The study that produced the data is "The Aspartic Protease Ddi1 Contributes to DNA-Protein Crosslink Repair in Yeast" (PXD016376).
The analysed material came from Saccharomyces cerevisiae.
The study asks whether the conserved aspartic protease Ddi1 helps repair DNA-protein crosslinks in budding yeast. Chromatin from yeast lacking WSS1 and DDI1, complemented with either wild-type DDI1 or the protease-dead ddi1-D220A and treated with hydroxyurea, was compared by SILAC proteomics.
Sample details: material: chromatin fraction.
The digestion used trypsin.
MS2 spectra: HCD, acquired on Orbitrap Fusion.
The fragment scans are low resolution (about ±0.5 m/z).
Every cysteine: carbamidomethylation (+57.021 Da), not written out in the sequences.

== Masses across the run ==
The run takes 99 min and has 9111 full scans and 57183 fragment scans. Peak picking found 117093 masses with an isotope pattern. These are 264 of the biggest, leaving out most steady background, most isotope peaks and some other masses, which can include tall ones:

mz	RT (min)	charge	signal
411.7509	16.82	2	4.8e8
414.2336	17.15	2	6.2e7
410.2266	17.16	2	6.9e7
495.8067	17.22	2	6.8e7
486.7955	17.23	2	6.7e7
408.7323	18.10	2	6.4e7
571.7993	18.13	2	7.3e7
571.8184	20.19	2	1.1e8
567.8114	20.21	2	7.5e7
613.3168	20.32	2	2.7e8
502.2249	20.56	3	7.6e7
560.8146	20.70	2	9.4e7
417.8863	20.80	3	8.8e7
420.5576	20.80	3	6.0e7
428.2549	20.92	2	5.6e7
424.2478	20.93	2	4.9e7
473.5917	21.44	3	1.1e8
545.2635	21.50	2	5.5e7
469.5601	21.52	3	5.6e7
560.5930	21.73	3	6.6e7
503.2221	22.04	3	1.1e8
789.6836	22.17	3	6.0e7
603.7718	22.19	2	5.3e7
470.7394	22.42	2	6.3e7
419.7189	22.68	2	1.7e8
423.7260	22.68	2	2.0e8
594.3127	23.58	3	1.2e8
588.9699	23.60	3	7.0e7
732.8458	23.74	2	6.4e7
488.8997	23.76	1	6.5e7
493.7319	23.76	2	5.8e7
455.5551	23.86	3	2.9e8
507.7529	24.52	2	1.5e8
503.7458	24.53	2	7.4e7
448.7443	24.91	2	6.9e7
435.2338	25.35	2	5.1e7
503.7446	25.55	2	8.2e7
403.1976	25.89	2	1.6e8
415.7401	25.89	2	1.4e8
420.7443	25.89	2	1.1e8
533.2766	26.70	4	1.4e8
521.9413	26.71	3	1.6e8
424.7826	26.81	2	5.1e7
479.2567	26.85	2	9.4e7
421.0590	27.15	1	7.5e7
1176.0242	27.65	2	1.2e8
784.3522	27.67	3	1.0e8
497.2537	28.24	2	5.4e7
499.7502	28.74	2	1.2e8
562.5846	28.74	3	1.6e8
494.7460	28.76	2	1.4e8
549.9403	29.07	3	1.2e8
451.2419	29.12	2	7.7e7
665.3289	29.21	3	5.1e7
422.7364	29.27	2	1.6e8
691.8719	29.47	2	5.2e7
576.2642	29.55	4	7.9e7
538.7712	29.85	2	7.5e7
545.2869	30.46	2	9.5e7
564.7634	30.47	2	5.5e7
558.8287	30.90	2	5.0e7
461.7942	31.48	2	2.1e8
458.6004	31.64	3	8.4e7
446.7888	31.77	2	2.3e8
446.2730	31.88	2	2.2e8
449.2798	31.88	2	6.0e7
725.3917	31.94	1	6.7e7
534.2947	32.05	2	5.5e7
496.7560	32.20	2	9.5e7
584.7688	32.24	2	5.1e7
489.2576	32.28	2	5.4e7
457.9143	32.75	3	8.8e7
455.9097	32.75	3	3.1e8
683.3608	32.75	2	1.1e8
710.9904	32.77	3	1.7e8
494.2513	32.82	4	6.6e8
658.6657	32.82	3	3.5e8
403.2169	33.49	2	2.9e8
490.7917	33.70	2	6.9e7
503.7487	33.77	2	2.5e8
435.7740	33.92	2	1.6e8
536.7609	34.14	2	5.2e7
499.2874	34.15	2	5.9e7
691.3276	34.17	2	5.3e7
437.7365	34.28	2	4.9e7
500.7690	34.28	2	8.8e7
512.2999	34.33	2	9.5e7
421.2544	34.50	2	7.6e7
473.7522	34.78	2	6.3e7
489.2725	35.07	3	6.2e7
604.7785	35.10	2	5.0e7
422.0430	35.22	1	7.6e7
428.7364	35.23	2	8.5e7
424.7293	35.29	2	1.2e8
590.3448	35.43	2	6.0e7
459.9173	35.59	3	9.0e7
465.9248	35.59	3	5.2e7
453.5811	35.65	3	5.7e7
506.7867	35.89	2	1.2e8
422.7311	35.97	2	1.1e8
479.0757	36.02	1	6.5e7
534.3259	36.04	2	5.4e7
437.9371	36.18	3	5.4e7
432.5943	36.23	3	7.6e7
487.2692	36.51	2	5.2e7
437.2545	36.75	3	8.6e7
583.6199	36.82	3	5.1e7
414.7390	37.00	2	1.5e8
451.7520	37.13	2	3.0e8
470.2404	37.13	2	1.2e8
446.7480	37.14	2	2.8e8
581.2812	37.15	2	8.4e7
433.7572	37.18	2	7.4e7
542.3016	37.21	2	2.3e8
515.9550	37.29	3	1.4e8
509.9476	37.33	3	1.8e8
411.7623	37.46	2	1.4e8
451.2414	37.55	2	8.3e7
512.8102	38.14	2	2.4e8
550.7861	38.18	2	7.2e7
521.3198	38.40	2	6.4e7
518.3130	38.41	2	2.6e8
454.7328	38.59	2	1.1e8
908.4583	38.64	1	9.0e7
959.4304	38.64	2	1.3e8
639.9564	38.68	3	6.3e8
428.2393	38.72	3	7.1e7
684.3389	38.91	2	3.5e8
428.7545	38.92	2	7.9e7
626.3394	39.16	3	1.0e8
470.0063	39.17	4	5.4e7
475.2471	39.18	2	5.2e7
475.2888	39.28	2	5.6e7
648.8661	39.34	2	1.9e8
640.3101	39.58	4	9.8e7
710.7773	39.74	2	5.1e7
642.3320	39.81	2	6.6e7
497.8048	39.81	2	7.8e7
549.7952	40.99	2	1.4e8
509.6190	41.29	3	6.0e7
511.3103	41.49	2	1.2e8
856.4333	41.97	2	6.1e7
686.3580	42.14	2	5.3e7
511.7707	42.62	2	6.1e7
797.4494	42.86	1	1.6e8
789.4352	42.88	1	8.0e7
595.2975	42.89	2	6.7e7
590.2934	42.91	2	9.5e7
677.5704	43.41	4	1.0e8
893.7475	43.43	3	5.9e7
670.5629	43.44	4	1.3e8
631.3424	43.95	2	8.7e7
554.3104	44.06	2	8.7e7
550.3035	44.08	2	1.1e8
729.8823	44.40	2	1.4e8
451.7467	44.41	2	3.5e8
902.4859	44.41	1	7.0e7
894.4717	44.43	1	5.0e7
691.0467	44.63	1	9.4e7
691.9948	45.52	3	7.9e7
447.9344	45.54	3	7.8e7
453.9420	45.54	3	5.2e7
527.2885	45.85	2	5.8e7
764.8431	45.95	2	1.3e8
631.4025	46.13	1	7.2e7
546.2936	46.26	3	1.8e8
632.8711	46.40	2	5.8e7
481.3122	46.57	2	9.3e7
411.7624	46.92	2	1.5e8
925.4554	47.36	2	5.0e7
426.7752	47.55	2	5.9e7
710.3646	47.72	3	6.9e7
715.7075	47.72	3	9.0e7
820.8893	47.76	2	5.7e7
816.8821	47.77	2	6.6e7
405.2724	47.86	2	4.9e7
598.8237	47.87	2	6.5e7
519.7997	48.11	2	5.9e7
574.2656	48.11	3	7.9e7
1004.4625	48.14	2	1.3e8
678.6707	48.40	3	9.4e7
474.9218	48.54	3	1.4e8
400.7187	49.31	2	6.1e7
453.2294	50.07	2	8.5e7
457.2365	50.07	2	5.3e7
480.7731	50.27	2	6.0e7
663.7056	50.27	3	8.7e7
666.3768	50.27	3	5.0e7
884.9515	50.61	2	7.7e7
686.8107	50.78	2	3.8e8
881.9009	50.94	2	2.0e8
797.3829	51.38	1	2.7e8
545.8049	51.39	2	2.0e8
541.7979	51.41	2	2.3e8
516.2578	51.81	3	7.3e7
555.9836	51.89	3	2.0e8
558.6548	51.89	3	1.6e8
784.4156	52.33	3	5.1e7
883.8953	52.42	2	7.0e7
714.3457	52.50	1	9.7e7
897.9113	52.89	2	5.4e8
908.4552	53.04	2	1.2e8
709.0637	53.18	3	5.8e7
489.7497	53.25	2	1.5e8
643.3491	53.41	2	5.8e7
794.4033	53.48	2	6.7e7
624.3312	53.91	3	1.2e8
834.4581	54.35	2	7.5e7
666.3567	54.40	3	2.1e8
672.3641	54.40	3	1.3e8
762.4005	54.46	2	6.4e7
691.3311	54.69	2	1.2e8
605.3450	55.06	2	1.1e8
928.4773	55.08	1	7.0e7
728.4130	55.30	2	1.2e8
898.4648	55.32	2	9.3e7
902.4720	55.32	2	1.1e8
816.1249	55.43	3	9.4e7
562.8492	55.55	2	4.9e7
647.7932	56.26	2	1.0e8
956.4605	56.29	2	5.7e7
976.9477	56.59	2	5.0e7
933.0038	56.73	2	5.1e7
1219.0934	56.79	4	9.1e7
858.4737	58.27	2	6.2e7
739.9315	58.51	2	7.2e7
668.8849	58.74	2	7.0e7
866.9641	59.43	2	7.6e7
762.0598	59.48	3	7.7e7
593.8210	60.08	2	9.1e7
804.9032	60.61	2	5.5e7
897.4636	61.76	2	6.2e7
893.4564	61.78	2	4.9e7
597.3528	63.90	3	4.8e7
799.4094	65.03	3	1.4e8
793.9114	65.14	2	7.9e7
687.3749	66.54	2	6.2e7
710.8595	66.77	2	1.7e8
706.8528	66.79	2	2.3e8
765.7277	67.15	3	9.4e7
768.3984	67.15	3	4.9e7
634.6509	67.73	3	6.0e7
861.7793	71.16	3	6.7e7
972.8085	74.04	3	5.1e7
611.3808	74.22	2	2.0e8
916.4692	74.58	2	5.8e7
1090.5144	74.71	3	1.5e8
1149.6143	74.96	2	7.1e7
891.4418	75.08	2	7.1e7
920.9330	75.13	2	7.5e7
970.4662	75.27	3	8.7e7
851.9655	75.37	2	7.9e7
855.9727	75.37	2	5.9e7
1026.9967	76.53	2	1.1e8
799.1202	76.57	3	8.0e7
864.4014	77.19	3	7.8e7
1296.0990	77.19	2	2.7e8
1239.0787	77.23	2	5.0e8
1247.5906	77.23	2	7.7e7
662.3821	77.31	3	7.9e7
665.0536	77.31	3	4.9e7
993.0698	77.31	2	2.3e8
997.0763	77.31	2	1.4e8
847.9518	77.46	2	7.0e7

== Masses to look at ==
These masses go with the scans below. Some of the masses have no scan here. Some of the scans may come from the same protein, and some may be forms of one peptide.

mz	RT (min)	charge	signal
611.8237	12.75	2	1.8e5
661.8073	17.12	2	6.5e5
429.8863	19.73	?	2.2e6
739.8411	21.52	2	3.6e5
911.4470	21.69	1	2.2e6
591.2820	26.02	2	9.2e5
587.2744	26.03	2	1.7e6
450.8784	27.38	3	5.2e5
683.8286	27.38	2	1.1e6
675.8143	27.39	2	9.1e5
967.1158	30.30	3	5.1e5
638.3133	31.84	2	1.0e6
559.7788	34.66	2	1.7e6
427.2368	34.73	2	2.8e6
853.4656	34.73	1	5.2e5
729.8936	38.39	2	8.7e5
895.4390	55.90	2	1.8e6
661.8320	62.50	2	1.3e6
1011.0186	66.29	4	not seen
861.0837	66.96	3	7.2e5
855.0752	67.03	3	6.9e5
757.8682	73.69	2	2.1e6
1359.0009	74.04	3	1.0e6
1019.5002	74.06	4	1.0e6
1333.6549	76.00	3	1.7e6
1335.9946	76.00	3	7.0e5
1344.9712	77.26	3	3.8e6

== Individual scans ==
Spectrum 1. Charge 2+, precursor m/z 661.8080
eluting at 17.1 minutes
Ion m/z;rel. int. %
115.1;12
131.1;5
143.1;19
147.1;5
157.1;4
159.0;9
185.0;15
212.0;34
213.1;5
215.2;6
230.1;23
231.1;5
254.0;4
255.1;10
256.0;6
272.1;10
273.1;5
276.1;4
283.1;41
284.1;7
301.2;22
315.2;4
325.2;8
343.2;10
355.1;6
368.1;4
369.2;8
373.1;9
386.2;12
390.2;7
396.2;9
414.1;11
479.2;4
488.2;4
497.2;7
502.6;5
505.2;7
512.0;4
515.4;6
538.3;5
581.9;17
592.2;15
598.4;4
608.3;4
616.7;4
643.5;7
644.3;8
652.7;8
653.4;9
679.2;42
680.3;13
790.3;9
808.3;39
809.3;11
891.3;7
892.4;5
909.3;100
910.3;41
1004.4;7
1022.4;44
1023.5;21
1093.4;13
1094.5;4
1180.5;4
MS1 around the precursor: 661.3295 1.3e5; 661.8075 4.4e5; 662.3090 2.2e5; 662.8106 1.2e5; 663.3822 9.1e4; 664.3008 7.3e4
Proposed peptide: AASALTESSDNEK - almost certain
Source protein: Ribonucleoside-diphosphate reductase large chain 2 (RNR3, P21672)
Identified fragments: 147.1 -> y1 | 276.1 -> y2 | 390.2 -> y3 | 505.2 -> y4 | 592.2 -> y5 | 679.2 -> y6 | 808.3 -> y7 | 909.3 -> y8 | 1022.4 -> y9 | 1093.4 -> y10 | 1180.5 -> y11 | 143.1 -> b2 | 230.1 -> b3 | 301.2 -> b4 | 414.1 -> b5 | 644.3 -> b7 | 373.1 -> y3-NH3 | 488.2 -> y4-NH3 | 891.3 -> y8-H2O | 1004.4 -> y9-H2O | 581.9 -> y11-H2O²⁺ | 212.0 -> b3-H2O | 283.1 -> b4-H2O | 396.2 -> b5-H2O | 497.2 -> b6-H2O | 115.1 -> a2 | 386.2 -> a5 | 790.3 -> y7-H2O or a9 | 680.3 -> y6 isotope | 809.3 -> y7 isotope | 910.3 -> y8 isotope | 1023.5 -> y9 isotope | 1094.5 -> y10 isotope

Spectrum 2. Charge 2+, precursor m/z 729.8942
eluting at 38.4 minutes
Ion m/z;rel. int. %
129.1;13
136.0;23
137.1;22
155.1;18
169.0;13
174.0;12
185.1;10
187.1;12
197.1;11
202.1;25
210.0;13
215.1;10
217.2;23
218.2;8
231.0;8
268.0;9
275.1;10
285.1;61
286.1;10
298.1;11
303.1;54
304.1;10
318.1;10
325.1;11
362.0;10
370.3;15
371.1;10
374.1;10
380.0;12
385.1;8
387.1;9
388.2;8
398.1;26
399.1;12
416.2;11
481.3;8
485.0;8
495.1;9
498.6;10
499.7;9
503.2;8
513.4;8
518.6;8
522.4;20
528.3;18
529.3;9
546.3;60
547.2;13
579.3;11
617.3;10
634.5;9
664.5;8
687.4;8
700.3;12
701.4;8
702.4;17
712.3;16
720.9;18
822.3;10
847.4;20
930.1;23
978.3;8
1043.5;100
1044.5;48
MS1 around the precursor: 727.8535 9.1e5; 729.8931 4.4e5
Proposed peptide: SNTIPVTSIPSTNK - almost certain
Source protein: Mediator of RNA polymerase II transcription subunit 15 (GAL11, P19659)
Identified fragments: 546.3 -> y5 | 847.4 -> y8 | 1043.5 -> y10 | 522.4 -> y10²⁺ | 202.1 -> b2 | 303.1 -> b3 | 416.2 -> b4 | 129.1 -> y1-H2O | 185.1 -> b2-NH3 | 285.1 -> b3-H2O | 398.1 -> b4-H2O | 174.0 -> a2 | 275.1 -> a3 | 720.9 -> parent-H2O²⁺ | 547.2 -> y5 isotope | 1044.5 -> y10 isotope

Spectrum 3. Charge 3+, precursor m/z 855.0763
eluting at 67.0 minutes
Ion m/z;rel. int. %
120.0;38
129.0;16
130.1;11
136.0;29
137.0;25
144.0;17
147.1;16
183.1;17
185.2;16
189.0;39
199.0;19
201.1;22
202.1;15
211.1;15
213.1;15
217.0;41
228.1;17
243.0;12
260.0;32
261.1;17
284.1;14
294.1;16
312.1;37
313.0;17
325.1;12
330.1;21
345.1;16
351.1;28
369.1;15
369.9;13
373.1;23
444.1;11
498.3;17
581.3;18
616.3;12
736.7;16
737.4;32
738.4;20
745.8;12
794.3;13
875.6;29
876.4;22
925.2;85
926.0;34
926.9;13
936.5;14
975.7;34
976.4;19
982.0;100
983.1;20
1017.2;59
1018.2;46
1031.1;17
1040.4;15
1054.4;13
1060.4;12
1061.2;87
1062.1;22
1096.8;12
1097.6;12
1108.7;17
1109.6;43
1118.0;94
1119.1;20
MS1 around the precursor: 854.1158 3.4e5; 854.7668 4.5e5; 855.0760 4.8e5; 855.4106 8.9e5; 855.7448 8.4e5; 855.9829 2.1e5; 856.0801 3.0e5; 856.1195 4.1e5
Proposed peptide: DTLNSAIVYDRDFQYTYFGFK - almost certain
Source protein: Ribonucleoside-diphosphate reductase large chain 2 (RNR3, P21672)
Identified fragments: 147.1 -> y1 | 294.1 -> y2 | 351.1 -> y3 | 498.3 -> y4 | 736.7 -> y11²⁺ | 794.3 -> y12²⁺ | 875.6 -> y13²⁺ | 982.0 -> y15²⁺ | 1017.2 -> y16²⁺ | 1060.4 -> y17²⁺ | 1118.0 -> y18²⁺ | 217.0 -> b2 | 330.1 -> b3 | 444.1 -> b4 | 129.0 -> y1-H2O | 199.0 -> b2-H2O | 312.1 -> b3-H2O | 189.0 -> a2 | 925.2 -> y7 or y14²⁺ | 120.0 -> immonium F | 136.0 -> immonium Y

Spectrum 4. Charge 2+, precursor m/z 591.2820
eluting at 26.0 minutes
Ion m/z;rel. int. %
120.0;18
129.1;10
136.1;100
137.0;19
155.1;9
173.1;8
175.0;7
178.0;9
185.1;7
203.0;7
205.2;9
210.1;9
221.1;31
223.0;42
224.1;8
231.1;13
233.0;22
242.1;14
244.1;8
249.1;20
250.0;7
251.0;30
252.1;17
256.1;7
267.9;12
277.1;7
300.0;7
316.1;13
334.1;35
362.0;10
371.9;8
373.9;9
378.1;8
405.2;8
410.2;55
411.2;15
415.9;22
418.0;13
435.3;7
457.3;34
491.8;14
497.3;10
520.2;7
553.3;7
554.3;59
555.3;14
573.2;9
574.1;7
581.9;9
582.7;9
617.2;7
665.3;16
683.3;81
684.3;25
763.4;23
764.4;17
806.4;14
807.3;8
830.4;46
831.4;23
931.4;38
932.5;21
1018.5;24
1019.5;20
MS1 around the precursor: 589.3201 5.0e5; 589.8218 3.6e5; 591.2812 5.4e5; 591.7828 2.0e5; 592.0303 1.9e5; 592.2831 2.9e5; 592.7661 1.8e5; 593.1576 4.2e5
Proposed peptide: YSTFEGSPASK(+8) - almost certain
Source protein: Ribonucleoside-diphosphate reductase large chain 2 (RNR3, P21672)
Identified fragments: 155.1 -> y1 | 242.1 -> y2 | 410.2 -> y4 | 497.3 -> y5 | 249.1 -> y5²⁺ | 554.3 -> y6 | 683.3 -> y7 | 830.4 -> y8 | 415.9 -> y8²⁺ | 931.4 -> y9 | 1018.5 -> y10 | 251.0 -> b2 | 665.3 -> y7-H2O | 457.3 -> y9-H2O²⁺ | 233.0 -> b2-H2O | 334.1 -> b3-H2O | 223.0 -> a2 | 120.0 -> immonium F | 411.2 -> y4 isotope | 555.3 -> y6 isotope | 684.3 -> y7 isotope | 831.4 -> y8 isotope | 932.5 -> y9 isotope | 1019.5 -> y10 isotope

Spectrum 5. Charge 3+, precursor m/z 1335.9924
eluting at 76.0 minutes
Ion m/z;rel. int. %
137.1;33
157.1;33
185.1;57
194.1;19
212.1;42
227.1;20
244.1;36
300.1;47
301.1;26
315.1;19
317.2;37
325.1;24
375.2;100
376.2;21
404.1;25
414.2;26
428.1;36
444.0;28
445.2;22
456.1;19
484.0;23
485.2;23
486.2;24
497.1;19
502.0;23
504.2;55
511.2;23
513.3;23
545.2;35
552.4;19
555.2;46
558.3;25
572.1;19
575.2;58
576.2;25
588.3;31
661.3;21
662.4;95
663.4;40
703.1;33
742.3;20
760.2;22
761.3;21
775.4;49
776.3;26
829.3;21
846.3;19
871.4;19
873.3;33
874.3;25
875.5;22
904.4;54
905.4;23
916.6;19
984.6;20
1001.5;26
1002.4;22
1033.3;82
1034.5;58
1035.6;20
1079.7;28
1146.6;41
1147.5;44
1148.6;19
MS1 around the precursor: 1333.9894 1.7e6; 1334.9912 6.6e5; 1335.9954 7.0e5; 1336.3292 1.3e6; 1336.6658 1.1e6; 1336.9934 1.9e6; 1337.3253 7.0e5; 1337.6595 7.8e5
Proposed peptide: LADQCDGLQGFLFTHSLGGGTGSGLGSLLLEELSAEYGK(+8) - highly likely
Source protein: Tubulin alpha-1 chain (TUB1, P09733)
Identified fragments: 212.1 -> y2 | 375.2 -> y3 | 504.2 -> y4 | 575.2 -> y5 | 662.4 -> y6 | 775.4 -> y7 | 904.4 -> y8 | 1033.3 -> y9 | 1146.6 -> y10 | 185.1 -> b2 | 300.1 -> b3 | 428.1 -> b4 | 588.3 -> b5 | 703.1 -> b6 | 760.2 -> b7 | 873.3 -> b8 | 1001.5 -> b9 | 137.1 -> y1-H2O | 194.1 -> y2-H2O | 486.2 -> y4-H2O | 742.3 -> b7-H2O | 157.1 -> a2 | 376.2 -> y3 isotope | 576.2 -> y5 isotope | 663.4 -> y6 isotope | 776.3 -> y7 isotope | 905.4 -> y8 isotope | 1034.5 -> y9 isotope

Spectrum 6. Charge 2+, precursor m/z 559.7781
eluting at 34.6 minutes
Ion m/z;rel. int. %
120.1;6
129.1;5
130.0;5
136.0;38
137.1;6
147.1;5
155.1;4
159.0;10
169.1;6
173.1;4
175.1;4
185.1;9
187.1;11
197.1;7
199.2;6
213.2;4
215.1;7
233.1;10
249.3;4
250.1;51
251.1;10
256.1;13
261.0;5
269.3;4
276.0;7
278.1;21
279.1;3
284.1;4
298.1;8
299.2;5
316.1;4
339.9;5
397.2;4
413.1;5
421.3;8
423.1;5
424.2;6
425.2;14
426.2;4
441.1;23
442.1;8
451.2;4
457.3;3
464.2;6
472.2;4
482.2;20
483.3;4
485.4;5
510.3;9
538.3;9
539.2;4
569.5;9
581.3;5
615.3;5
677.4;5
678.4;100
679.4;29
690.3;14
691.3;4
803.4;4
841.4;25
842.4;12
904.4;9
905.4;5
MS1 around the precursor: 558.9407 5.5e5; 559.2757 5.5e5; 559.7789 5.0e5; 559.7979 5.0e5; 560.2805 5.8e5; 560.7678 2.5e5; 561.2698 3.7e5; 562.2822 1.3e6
Proposed peptide: NYYPVPEAR(+10) - almost certain
Source protein: Ribonucleoside-diphosphate reductase large chain 2 (RNR3, P21672)
Identified fragments: 185.1 -> y1 | 256.1 -> y2 | 482.2 -> y4 | 581.3 -> y5 | 678.4 -> y6 | 841.4 -> y7 | 421.3 -> y7²⁺ | 278.1 -> b2 | 441.1 -> b3 | 538.3 -> b4 | 464.2 -> y4-H2O | 261.0 -> b2-NH3 | 423.1 -> b3-H2O | 424.2 -> b3-NH3 | 250.1 -> a2 | 413.1 -> a3 | 136.0 -> immonium Y | 442.1 -> b3 isotope | 483.3 -> y4 isotope | 539.2 -> b4 isotope | 679.4 -> y6 isotope | 842.4 -> y7 isotope

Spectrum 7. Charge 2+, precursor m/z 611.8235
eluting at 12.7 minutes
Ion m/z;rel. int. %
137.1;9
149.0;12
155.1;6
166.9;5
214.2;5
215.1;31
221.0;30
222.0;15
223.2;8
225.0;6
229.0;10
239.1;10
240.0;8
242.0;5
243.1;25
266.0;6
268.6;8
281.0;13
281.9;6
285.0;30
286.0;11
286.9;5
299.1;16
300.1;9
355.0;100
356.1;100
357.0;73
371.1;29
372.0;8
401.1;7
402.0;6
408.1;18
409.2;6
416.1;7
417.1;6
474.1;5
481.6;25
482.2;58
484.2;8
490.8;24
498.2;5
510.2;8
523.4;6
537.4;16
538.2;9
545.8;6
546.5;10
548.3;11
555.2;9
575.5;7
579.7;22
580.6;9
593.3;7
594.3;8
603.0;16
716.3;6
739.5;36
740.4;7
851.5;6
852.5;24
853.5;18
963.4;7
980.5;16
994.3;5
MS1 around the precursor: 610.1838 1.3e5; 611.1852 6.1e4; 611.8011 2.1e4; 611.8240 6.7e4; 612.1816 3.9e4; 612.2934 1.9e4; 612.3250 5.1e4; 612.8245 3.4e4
Proposed peptide: LEQLESDSR(+10)K(+8) - almost certain
Source protein: Casein kinase II subunit beta' (CKB2, P38930)
Identified fragments: 155.1 -> y1 | 408.1 -> y3 | 523.4 -> y4 | 739.5 -> y6 | 852.5 -> y7 | 980.5 -> y8 | 490.8 -> y8²⁺ | 555.2 -> y9²⁺ | 243.1 -> b2 | 371.1 -> b3 | 484.2 -> b4 | 137.1 -> y1-H2O | 593.3 -> y5-NH3 | 963.4 -> y8-NH3 | 225.0 -> b2-H2O | 215.1 -> a2 | 603.0 -> parent-H2O²⁺ | 372.0 -> b3 isotope | 409.2 -> y3 isotope | 740.4 -> y6 isotope

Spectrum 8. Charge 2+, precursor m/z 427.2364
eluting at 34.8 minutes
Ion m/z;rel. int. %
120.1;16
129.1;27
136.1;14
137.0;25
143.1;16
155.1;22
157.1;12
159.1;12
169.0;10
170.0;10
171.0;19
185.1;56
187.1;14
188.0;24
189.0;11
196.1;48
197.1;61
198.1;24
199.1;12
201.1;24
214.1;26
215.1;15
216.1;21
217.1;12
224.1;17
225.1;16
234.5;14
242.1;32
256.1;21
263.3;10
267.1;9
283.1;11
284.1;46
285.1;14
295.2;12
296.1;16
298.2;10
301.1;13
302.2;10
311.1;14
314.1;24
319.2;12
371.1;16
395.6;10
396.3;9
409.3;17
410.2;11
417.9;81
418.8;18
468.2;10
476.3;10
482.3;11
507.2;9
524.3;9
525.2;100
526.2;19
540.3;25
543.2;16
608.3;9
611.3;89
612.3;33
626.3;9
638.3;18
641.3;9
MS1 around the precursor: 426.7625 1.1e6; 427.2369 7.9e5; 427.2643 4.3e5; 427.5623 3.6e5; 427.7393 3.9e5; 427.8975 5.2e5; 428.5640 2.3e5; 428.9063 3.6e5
Proposed peptide: NTLPWSK(+8) - highly likely
Source protein: Hsp90 co-chaperone HCH1 (HCH1, P53834)
Identified fragments: 155.1 -> y1 | 242.1 -> y2 | 525.2 -> y4 | 263.3 -> y4²⁺ | 638.3 -> y5 | 216.1 -> b2 | 137.0 -> y1-H2O | 224.1 -> y2-H2O | 507.2 -> y4-H2O | 311.1 -> b3-H2O | 188.0 -> a2 | 301.1 -> a3 | 417.9 -> parent-H2O²⁺ | 159.1 -> immonium W | 526.2 -> y4 isotope

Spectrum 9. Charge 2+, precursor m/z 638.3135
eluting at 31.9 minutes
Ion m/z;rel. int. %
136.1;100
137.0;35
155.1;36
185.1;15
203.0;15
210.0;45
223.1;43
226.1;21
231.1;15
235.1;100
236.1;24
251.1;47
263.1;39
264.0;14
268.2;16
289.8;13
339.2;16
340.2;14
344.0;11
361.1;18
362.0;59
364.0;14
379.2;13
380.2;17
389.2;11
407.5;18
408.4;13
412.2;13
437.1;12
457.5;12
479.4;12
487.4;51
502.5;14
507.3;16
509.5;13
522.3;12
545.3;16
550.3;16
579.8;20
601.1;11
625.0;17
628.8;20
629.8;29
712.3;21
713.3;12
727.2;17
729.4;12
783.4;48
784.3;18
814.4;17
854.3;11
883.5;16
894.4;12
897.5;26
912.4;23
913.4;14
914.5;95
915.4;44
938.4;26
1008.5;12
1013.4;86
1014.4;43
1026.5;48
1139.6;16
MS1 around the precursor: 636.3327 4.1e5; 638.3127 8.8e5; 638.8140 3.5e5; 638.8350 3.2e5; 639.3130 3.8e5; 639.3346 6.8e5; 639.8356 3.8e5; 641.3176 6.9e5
Proposed peptide: VYTEAAEDEIK(+8) - almost certain
Source protein: Serine/threonine-protein kinase SKY1 (SKY1, Q03656)
Identified fragments: 155.1 -> y1 | 268.2 -> y2 | 712.3 -> y6 | 783.4 -> y7 | 912.4 -> y8 | 1013.4 -> y9 | 507.3 -> y9²⁺ | 263.1 -> b2 | 364.0 -> b3 | 1008.5 -> b9 | 251.1 -> y2-NH3 | 379.2 -> y3-H2O | 380.2 -> y3-NH3 | 894.4 -> y8-H2O | 235.1 -> a2 | 136.1 -> immonium Y | 713.3 -> y6 isotope | 784.3 -> y7 isotope | 913.4 -> y8 isotope | 1014.4 -> y9 isotope

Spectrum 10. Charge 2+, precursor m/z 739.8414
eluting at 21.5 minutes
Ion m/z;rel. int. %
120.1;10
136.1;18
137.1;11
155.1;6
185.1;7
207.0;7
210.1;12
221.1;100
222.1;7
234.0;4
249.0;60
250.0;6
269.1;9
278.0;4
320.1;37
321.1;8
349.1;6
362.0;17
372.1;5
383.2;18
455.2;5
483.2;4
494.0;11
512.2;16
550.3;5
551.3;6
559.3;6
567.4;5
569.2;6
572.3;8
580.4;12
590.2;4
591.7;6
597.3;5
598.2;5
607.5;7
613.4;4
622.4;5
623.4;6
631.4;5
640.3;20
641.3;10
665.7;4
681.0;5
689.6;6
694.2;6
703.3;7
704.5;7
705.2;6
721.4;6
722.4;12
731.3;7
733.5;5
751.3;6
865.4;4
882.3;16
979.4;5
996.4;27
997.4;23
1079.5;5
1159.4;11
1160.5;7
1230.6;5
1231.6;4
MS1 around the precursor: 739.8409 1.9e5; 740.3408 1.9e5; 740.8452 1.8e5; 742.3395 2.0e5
Proposed peptide: TFAYNNQQENNK(+8) - almost certain
Source protein: Aspartate aminotransferase, mitochondrial (AAT1, Q01802)
Identified fragments: 155.1 -> y1 | 269.1 -> y2 | 383.2 -> y3 | 512.2 -> y4 | 640.3 -> y5 | 882.3 -> y7 | 996.4 -> y8 | 1159.4 -> y9 | 580.4 -> y9²⁺ | 1230.6 -> y10 | 249.0 -> b2 | 320.1 -> b3 | 483.2 -> b4 | 597.3 -> b5 | 751.3 -> y6-NH3 | 865.4 -> y7-NH3 | 979.4 -> y8-NH3 | 694.2 -> b6-NH3 | 1079.5 -> b9-NH3 | 221.1 -> a2 | 455.2 -> a4 | 569.2 -> a5 | 120.1 -> immonium F | 136.1 -> immonium Y | 641.3 -> y5 isotope | 1160.5 -> y9 isotope | 1231.6 -> y10 isotope

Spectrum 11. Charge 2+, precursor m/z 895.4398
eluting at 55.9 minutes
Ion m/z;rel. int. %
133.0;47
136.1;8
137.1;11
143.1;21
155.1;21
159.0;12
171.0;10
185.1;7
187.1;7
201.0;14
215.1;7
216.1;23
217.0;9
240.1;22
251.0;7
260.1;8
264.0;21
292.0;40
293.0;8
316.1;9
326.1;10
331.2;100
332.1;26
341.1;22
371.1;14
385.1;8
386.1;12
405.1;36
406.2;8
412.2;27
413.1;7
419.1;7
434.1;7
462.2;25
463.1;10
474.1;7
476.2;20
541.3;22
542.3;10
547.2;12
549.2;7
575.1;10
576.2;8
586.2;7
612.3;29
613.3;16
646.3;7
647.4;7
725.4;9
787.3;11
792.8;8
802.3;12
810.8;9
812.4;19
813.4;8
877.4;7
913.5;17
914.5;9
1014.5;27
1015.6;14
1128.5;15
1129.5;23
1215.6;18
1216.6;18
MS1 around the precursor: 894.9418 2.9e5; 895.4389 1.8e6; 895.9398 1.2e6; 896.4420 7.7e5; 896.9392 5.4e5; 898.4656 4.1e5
Proposed peptide: AVCMLSNTTSIAEAWK(+8) - almost certain
Source protein: Tubulin alpha-1 chain (TUB1, P09733)
Identified fragments: 155.1 -> y1 | 341.1 -> y2 | 412.2 -> y3 | 541.3 -> y4 | 612.3 -> y5 | 725.4 -> y6 | 812.4 -> y7 | 913.5 -> y8 | 1014.5 -> y9 | 1128.5 -> y10 | 1215.6 -> y11 | 810.8 -> y14²⁺ | 171.0 -> b2 | 331.2 -> b3 | 462.2 -> b4 | 575.1 -> b5 | 877.4 -> b8 | 137.1 -> y1-H2O | 143.1 -> a2 | 434.1 -> a4 | 547.2 -> a5 | 159.0 -> immonium W | 413.1 -> y3 isotope | 463.1 -> b4 isotope | 542.3 -> y4 isotope | 613.3 -> y5 isotope | 813.4 -> y7 isotope | 914.5 -> y8 isotope | 1015.6 -> y9 isotope

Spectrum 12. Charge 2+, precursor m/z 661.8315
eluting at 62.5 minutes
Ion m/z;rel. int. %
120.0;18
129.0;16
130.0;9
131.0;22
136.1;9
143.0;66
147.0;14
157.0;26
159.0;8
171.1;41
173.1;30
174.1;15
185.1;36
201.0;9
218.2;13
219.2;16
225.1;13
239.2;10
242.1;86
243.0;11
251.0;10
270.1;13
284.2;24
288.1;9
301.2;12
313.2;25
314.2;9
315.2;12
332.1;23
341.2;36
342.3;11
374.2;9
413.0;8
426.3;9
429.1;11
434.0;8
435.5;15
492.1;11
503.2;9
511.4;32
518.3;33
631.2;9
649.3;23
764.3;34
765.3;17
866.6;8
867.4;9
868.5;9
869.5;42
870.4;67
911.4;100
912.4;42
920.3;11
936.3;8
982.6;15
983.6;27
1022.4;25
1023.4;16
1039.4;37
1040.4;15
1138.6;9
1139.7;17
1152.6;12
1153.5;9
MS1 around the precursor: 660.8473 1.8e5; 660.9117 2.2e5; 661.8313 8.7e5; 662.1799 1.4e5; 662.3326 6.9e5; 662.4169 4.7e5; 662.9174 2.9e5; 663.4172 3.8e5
Proposed peptide: GILQFDMWNAK - almost certain
Source protein: Ribonucleoside-diphosphate reductase large chain 2 (RNR3, P21672)
Identified fragments: 147.0 -> y1 | 218.2 -> y2 | 332.1 -> y3 | 518.3 -> y4 | 649.3 -> y5 | 764.3 -> y6 | 911.4 -> y7 | 1039.4 -> y8 | 1152.6 -> y9 | 171.1 -> b2 | 284.2 -> b3 | 129.0 -> y1-H2O | 1022.4 -> y8-NH3 | 143.0 -> a2 | 120.0 -> immonium F | 159.0 -> immonium W | 765.3 -> y6 isotope | 912.4 -> y7 isotope | 1023.4 -> y8-NH3 isotope | 1040.4 -> y8 isotope | 1153.5 -> y9 isotope

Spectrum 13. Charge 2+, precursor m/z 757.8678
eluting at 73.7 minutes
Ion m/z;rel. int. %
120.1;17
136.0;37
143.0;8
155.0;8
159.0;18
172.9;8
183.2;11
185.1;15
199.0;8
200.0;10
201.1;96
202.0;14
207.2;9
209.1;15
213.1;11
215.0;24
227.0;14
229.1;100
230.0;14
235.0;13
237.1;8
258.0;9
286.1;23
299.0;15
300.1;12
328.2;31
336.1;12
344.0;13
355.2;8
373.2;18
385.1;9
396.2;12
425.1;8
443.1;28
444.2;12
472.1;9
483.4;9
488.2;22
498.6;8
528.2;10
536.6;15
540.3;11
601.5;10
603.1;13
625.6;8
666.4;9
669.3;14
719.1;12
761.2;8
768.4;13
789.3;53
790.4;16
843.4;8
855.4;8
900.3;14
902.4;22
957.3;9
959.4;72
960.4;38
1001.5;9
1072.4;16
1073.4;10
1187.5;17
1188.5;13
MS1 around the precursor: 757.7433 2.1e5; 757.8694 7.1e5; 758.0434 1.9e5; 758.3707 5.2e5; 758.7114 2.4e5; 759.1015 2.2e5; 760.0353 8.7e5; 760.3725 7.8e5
Proposed peptide: DLVDLGIWDDSMK(+8) - almost certain
Source protein: Ribonucleoside-diphosphate reductase large chain 2 (RNR3, P21672)
Identified fragments: 155.0 -> y1 | 286.1 -> y2 | 373.2 -> y3 | 488.2 -> y4 | 789.3 -> y6 | 902.4 -> y7 | 959.4 -> y8 | 1072.4 -> y9 | 1187.5 -> y10 | 229.1 -> b2 | 328.2 -> b3 | 443.1 -> b4 | 355.2 -> y3-H2O | 425.1 -> b4-H2O | 201.1 -> a2 | 528.2 -> a5 | 159.0 -> immonium W | 790.4 -> y6 isotope | 960.4 -> y8 isotope | 1073.4 -> y9 isotope | 1188.5 -> y10 isotope

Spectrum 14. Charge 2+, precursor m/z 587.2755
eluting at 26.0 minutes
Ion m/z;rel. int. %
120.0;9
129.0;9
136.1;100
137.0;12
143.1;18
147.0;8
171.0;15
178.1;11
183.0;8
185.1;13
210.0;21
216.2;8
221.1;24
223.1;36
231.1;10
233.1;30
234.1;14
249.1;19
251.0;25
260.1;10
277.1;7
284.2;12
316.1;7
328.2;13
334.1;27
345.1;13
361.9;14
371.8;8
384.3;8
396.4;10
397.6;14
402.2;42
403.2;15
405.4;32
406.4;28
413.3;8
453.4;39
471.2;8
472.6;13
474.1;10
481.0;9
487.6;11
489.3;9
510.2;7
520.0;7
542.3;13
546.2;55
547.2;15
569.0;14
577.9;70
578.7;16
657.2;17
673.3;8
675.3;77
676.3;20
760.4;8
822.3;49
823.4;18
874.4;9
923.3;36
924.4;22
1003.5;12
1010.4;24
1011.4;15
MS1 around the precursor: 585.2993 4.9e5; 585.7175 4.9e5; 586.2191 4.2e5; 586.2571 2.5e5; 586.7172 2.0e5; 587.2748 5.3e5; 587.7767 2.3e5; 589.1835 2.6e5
Relative to scan 4, the neutral mass is about 8.01 Da lighter. Recurring here: scan 4's b2. Shifted by that mass: scan 4's y1 to 147.0, y2 to 234.1, y4 to 402.2, y5 to 489.3, y6 to 546.2.
Proposed peptide: YSTFEGSPASK - almost certain
Source protein: Ribonucleoside-diphosphate reductase large chain 2 (RNR3, P21672)
Identified fragments: 147.0 -> y1 | 234.1 -> y2 | 402.2 -> y4 | 489.3 -> y5 | 546.2 -> y6 | 675.3 -> y7 | 822.3 -> y8 | 923.3 -> y9 | 1010.4 -> y10 | 251.0 -> b2 | 129.0 -> y1-H2O | 216.2 -> y2-H2O | 233.1 -> b2-H2O | 334.1 -> b3-H2O | 223.1 -> a2 | 657.2 -> a6 or y7-H2O | 577.9 -> parent-H2O²⁺ | 120.0 -> immonium F | 403.2 -> y4 isotope | 547.2 -> y6 isotope | 676.3 -> y7 isotope | 823.4 -> y8 isotope | 924.4 -> y9 isotope | 1011.4 -> y10 isotope

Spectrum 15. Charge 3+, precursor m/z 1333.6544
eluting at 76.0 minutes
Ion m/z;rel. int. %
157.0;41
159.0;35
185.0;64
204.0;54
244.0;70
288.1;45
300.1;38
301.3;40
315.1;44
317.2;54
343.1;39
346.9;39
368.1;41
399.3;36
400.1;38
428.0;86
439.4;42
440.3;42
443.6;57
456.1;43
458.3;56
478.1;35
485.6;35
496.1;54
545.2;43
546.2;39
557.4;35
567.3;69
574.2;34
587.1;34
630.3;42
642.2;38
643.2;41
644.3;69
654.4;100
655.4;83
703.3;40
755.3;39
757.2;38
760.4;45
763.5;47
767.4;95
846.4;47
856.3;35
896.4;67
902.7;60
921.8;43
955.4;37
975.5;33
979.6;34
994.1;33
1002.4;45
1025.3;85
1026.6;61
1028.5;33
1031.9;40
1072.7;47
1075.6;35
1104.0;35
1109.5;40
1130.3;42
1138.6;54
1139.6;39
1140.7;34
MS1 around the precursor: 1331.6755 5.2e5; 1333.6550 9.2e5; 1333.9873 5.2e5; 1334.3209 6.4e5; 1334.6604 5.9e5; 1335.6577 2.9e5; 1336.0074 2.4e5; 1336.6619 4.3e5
Proposed peptide: LADQCDGLQGFLFTHSLGGGTGSGLGSLLLEELSAEYGK picked at isotope +1 - highly likely
Source protein: Tubulin alpha-1 chain (TUB1, P09733)
Identified fragments: 204.0 -> y2 | 496.1 -> y4 | 567.3 -> y5 | 654.4 -> y6 | 767.4 -> y7 | 896.4 -> y8 | 1025.3 -> y9 | 1138.6 -> y10 | 185.0 -> b2 | 300.1 -> b3 | 428.0 -> b4 | 703.3 -> b6 | 760.4 -> b7 | 157.0 -> a2 | 1139.6 -> y10 isotope

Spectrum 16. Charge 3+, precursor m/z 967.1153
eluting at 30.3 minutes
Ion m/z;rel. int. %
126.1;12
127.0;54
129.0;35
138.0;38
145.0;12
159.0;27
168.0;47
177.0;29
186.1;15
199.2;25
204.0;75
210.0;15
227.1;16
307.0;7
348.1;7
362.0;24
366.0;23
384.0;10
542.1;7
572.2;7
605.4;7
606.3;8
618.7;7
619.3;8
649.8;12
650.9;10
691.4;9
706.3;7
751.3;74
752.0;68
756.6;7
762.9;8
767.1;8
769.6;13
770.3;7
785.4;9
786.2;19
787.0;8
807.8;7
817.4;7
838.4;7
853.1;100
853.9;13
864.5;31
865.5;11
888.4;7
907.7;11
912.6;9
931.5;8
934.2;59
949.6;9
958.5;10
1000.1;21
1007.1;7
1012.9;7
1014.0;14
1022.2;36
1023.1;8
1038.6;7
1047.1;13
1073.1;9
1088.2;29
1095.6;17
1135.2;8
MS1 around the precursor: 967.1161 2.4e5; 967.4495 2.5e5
Proposed peptide: none found

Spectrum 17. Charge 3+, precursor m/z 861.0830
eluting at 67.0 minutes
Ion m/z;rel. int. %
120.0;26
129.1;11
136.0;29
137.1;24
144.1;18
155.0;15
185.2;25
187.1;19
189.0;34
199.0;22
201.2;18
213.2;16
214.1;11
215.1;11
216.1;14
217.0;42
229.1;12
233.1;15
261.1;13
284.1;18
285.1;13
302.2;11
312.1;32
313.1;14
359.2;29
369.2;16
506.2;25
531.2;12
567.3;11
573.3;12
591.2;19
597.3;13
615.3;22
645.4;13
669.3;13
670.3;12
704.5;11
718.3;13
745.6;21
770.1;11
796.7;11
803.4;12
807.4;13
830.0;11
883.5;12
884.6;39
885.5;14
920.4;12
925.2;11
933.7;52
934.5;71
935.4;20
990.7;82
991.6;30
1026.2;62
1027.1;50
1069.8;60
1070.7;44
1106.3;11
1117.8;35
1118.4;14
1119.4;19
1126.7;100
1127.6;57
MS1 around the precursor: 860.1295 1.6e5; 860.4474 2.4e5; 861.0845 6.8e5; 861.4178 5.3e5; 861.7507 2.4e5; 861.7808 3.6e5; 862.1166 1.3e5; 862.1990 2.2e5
Against scan 3, the neutral mass is about 18.02 Da heavier. Shared peaks include scan 3's b2. Shifted by that mass, divided by the ion's charge: that scan's y12²⁺ to 803.4, y13²⁺ to 884.6, y15²⁺ to 990.7, y16²⁺ to 1026.2, y17²⁺ to 1069.8.
Proposed peptide: DTLNSAIVYDR(+10)DFQYTYFGFK(+8) - almost certain
Source protein: Ribonucleoside-diphosphate reductase large chain 2 (RNR3, P21672)
Identified fragments: 155.0 -> y1 | 302.2 -> y2 | 359.2 -> y3 | 506.2 -> y4 | 669.3 -> y5 | 803.4 -> y12²⁺ | 884.6 -> y13²⁺ | 990.7 -> y15²⁺ | 1026.2 -> y16²⁺ | 1069.8 -> y17²⁺ | 1126.7 -> y18²⁺ | 217.0 -> b2 | 531.2 -> b5 | 284.1 -> y2-H2O | 199.0 -> b2-H2O | 312.1 -> b3-H2O | 189.0 -> a2 | 933.7 -> y14²⁺ or y7 | 120.0 -> immonium F | 136.0 -> immonium Y

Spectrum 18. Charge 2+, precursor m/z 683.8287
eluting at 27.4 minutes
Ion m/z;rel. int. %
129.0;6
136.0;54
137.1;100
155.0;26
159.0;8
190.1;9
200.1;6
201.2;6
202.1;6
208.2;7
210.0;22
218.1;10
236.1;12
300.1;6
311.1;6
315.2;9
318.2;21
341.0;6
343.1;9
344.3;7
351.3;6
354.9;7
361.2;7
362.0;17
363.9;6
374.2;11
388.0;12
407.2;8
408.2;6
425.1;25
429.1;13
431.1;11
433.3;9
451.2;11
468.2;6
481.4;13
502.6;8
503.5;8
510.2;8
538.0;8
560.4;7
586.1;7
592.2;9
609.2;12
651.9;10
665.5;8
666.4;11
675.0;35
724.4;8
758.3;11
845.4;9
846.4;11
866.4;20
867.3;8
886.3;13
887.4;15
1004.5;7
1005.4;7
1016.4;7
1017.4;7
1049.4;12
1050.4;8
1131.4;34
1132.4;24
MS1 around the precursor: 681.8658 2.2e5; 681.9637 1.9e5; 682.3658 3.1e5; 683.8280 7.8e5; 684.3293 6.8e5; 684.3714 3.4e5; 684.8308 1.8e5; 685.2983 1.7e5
Proposed peptide: K(+8)VDEYDQYYK(+8) - almost certain
Source protein: GPN-loop GTPase 1 (NPA3, P47122)
Identified fragments: 155.0 -> y1 | 318.2 -> y2 | 609.2 -> y4 | 724.4 -> y5 | 887.4 -> y6 | 1016.4 -> y7 | 1131.4 -> y8 | 236.1 -> b2 | 351.3 -> b3 | 758.3 -> b6 | 886.3 -> b7 | 1049.4 -> b8 | 137.1 -> y1-H2O | 300.1 -> y2-H2O | 592.2 -> y4-NH3 | 218.1 -> b2-H2O | 208.2 -> a2 | 675.0 -> parent-H2O²⁺ | 136.0 -> immonium Y | 1050.4 -> b8 isotope | 1132.4 -> y8 isotope

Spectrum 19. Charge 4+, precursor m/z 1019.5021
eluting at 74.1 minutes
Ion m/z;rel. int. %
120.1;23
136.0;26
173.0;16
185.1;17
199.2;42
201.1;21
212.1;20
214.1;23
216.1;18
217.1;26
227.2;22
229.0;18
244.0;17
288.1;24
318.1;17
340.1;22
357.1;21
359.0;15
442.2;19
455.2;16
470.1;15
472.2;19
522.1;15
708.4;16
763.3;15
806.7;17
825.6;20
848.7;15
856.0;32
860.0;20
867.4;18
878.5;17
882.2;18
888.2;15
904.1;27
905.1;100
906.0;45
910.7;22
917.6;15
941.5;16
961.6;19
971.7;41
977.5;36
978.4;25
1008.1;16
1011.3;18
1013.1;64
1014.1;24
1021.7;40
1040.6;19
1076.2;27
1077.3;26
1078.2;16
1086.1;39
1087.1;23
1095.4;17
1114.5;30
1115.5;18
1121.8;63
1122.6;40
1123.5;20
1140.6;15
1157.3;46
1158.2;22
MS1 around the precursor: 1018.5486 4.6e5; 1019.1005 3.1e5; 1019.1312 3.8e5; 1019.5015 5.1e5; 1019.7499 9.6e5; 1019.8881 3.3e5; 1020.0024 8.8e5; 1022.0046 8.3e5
Proposed peptide: IISGVYSGVTTVELDNLAAETCAYMTTVHPDYATLAAR picked at isotope +1 - highly likely
Source protein: Ribonucleoside-diphosphate reductase large chain 2 (RNR3, P21672)
Identified fragments: 1114.5 -> y10 | 708.4 -> y13²⁺ | 1021.7 -> y18²⁺ | 1086.1 -> y19²⁺ | 1121.8 -> y20²⁺ | 1157.3 -> y21²⁺ | 227.2 -> b2 | 470.1 -> b5 | 229.0 -> y2-NH3 | 1008.1 -> b20-H2O²⁺ | 199.2 -> a2 | 977.5 -> y9 or b10 | 136.0 -> immonium Y | 1115.5 -> y10 isotope

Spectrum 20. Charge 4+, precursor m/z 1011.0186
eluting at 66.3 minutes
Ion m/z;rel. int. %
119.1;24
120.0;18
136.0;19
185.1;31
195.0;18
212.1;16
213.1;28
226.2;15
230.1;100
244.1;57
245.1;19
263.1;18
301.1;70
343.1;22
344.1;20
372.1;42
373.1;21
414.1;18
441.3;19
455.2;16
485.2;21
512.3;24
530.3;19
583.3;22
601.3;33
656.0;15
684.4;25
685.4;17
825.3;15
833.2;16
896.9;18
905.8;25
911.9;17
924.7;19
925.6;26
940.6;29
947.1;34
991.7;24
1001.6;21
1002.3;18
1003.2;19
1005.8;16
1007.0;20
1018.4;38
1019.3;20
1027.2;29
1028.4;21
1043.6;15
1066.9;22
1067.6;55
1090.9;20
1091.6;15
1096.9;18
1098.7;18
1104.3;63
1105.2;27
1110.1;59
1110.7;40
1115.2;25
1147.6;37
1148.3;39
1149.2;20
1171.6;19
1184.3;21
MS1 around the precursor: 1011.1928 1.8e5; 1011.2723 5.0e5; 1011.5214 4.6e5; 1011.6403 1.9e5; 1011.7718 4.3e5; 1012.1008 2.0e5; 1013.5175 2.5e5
Proposed peptide: TQAASAAIQFTIDQEVADQAATHIASVSELDRPVYVPK - highly likely
Source protein: Ribonucleoside-diphosphate reductase large chain 2 (RNR3, P21672)
Identified fragments: 244.1 -> y2 | 343.1 -> y3 | 991.7 -> y18²⁺ | 1027.2 -> y19²⁺ | 1184.3 -> y22²⁺ | 947.1 -> y26³⁺ | 1018.4 -> y28³⁺ | 1110.1 -> y30³⁺ | 1147.6 -> y31³⁺ | 230.1 -> b2 | 301.1 -> b3 | 372.1 -> b4 | 530.3 -> b6 | 601.3 -> b7 | 684.4 -> y6-H2O | 212.1 -> b2-H2O | 213.1 -> b2-NH3 | 441.3 -> b5-H2O | 512.3 -> b6-H2O | 583.3 -> b7-H2O | 120.0 -> immonium F | 136.0 -> immonium Y

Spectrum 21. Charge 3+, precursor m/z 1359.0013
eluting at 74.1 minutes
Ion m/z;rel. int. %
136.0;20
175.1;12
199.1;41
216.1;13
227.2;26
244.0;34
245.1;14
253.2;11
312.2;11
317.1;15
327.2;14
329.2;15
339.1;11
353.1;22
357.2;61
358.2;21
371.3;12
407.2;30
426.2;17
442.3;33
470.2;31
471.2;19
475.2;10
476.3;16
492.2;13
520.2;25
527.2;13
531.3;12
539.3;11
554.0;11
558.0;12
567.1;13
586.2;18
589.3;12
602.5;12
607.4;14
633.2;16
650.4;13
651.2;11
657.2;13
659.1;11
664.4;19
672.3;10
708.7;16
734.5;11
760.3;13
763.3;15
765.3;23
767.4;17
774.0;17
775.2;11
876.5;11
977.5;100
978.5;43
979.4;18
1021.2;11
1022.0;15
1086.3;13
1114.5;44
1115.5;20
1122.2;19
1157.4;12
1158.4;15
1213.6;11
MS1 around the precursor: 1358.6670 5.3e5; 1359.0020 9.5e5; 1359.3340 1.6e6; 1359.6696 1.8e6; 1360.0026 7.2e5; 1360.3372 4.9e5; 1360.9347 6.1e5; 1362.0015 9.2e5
Proposed peptide: IISGVYSGVTTVELDNLAAETCAYMTTVHPDYATLAAR picked at isotope +1 - almost certain
Source protein: Ribonucleoside-diphosphate reductase large chain 2 (RNR3, P21672)
Identified fragments: 175.1 -> y1 | 317.1 -> y3 | 531.3 -> y5 | 602.5 -> y6 | 765.3 -> y7 | 1114.5 -> y10 | 607.4 -> y11²⁺ | 774.0 -> y14²⁺ | 1086.3 -> y19²⁺ | 1157.4 -> y21²⁺ | 227.2 -> b2 | 371.3 -> b4 | 470.2 -> b5 | 633.2 -> b6 | 876.5 -> b9 | 353.1 -> b4-H2O | 199.1 -> a2 | 442.3 -> a5 | 977.5 -> y9 or b10 | 1213.6 -> y11 or y22²⁺ | 136.0 -> immonium Y | 1115.5 -> y10 isotope

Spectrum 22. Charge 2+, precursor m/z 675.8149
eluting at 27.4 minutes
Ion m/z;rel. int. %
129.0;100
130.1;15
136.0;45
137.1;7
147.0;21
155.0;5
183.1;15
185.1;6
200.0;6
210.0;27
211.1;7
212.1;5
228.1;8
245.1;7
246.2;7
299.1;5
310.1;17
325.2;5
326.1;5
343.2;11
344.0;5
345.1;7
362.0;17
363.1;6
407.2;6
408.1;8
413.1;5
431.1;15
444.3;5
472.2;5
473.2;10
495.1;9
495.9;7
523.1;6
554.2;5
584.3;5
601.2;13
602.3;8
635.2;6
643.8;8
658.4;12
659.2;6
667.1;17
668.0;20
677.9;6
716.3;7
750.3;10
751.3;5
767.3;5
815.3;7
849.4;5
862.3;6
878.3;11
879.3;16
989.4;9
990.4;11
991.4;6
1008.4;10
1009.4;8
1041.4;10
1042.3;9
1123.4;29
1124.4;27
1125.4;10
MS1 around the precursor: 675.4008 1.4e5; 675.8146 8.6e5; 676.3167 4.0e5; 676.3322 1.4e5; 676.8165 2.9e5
Proposed peptide: KVDEYDQYYK - almost certain
Source protein: GPN-loop GTPase 1 (NPA3, P47122)
Identified fragments: 147.0 -> y1 | 310.1 -> y2 | 473.2 -> y3 | 601.2 -> y4 | 716.3 -> y5 | 879.3 -> y6 | 1008.4 -> y7 | 1123.4 -> y8 | 228.1 -> b2 | 343.2 -> b3 | 472.2 -> b4 | 635.2 -> b5 | 750.3 -> b6 | 878.3 -> b7 | 1041.4 -> b8 | 129.0 -> y1-H2O | 584.3 -> y4-NH3 | 862.3 -> y6-NH3 | 990.4 -> y7-H2O | 210.0 -> b2-H2O | 325.2 -> b3-H2O | 200.0 -> a2 | 444.3 -> a4 | 667.1 -> parent-H2O²⁺ | 136.0 -> immonium Y | 751.3 -> b6 isotope | 1009.4 -> y7 isotope

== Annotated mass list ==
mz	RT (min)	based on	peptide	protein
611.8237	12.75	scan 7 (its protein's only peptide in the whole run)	LEQLESDSR(+10)K(+8)	CKB2 (rests on one peptide)
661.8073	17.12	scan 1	AASALTESSDNEK	RNR3
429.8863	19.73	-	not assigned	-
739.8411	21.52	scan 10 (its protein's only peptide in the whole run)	TFAYNNQQENNK(+8)	AAT1 (rests on one peptide)
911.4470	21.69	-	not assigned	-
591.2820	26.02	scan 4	YSTFEGSPASK(+8)	RNR3
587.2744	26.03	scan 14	YSTFEGSPASK	RNR3
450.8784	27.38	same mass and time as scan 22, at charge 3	KVDEYDQYYK	NPA3
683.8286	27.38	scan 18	K(+8)VDEYDQYYK(+8)	NPA3
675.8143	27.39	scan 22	KVDEYDQYYK	NPA3
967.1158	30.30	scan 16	not assigned	-
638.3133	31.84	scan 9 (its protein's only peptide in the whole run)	VYTEAAEDEIK(+8)	SKY1 (rests on one peptide)
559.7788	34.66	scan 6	NYYPVPEAR(+10)	RNR3
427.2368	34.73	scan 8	NTLPWSK(+8)	HCH1
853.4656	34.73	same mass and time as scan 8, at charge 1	NTLPWSK(+8)	HCH1
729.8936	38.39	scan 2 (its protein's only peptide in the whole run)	SNTIPVTSIPSTNK	GAL11 (rests on one peptide)
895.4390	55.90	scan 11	AVCMLSNTTSIAEAWK(+8)	TUB1
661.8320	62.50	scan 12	GILQFDMWNAK	RNR3
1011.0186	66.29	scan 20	TQAASAAIQFTIDQEVADQAATHIASVSELDRPVYVPK	RNR3
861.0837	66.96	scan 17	DTLNSAIVYDR(+10)DFQYTYFGFK(+8)	RNR3
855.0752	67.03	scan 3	DTLNSAIVYDRDFQYTYFGFK	RNR3
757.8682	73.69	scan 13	DLVDLGIWDDSMK(+8)	RNR3
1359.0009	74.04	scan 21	IISGVYSGVTTVELDNLAAETCAYMTTVHPDYATLAAR picked at isotope +1	RNR3
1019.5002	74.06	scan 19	IISGVYSGVTTVELDNLAAETCAYMTTVHPDYATLAAR picked at isotope +1	RNR3
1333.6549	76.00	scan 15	LADQCDGLQGFLFTHSLGGGTGSGLGSLLLEELSAEYGK picked at isotope +1	TUB1
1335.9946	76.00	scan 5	LADQCDGLQGFLFTHSLGGGTGSGLGSLLLEELSAEYGK(+8)	TUB1
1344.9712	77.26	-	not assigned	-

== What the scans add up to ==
- Scans 1, 3, 4, 6, 12, 13, 14, 17, 19, 20 and 21: 8 peptides of Ribonucleoside-diphosphate reductase large chain 2 (RNR3, P21672). These scans cover residues 43-80, 129-149, 488-496, 557-578, 648-660, 745-782 and 791-803 of its 869 residues.
- Scans 5, 11 and 15: 2 peptides of Tubulin alpha-1 chain (TUB1, P09733). These scans cover residues 126-164 and 375-390 of its 447 residues.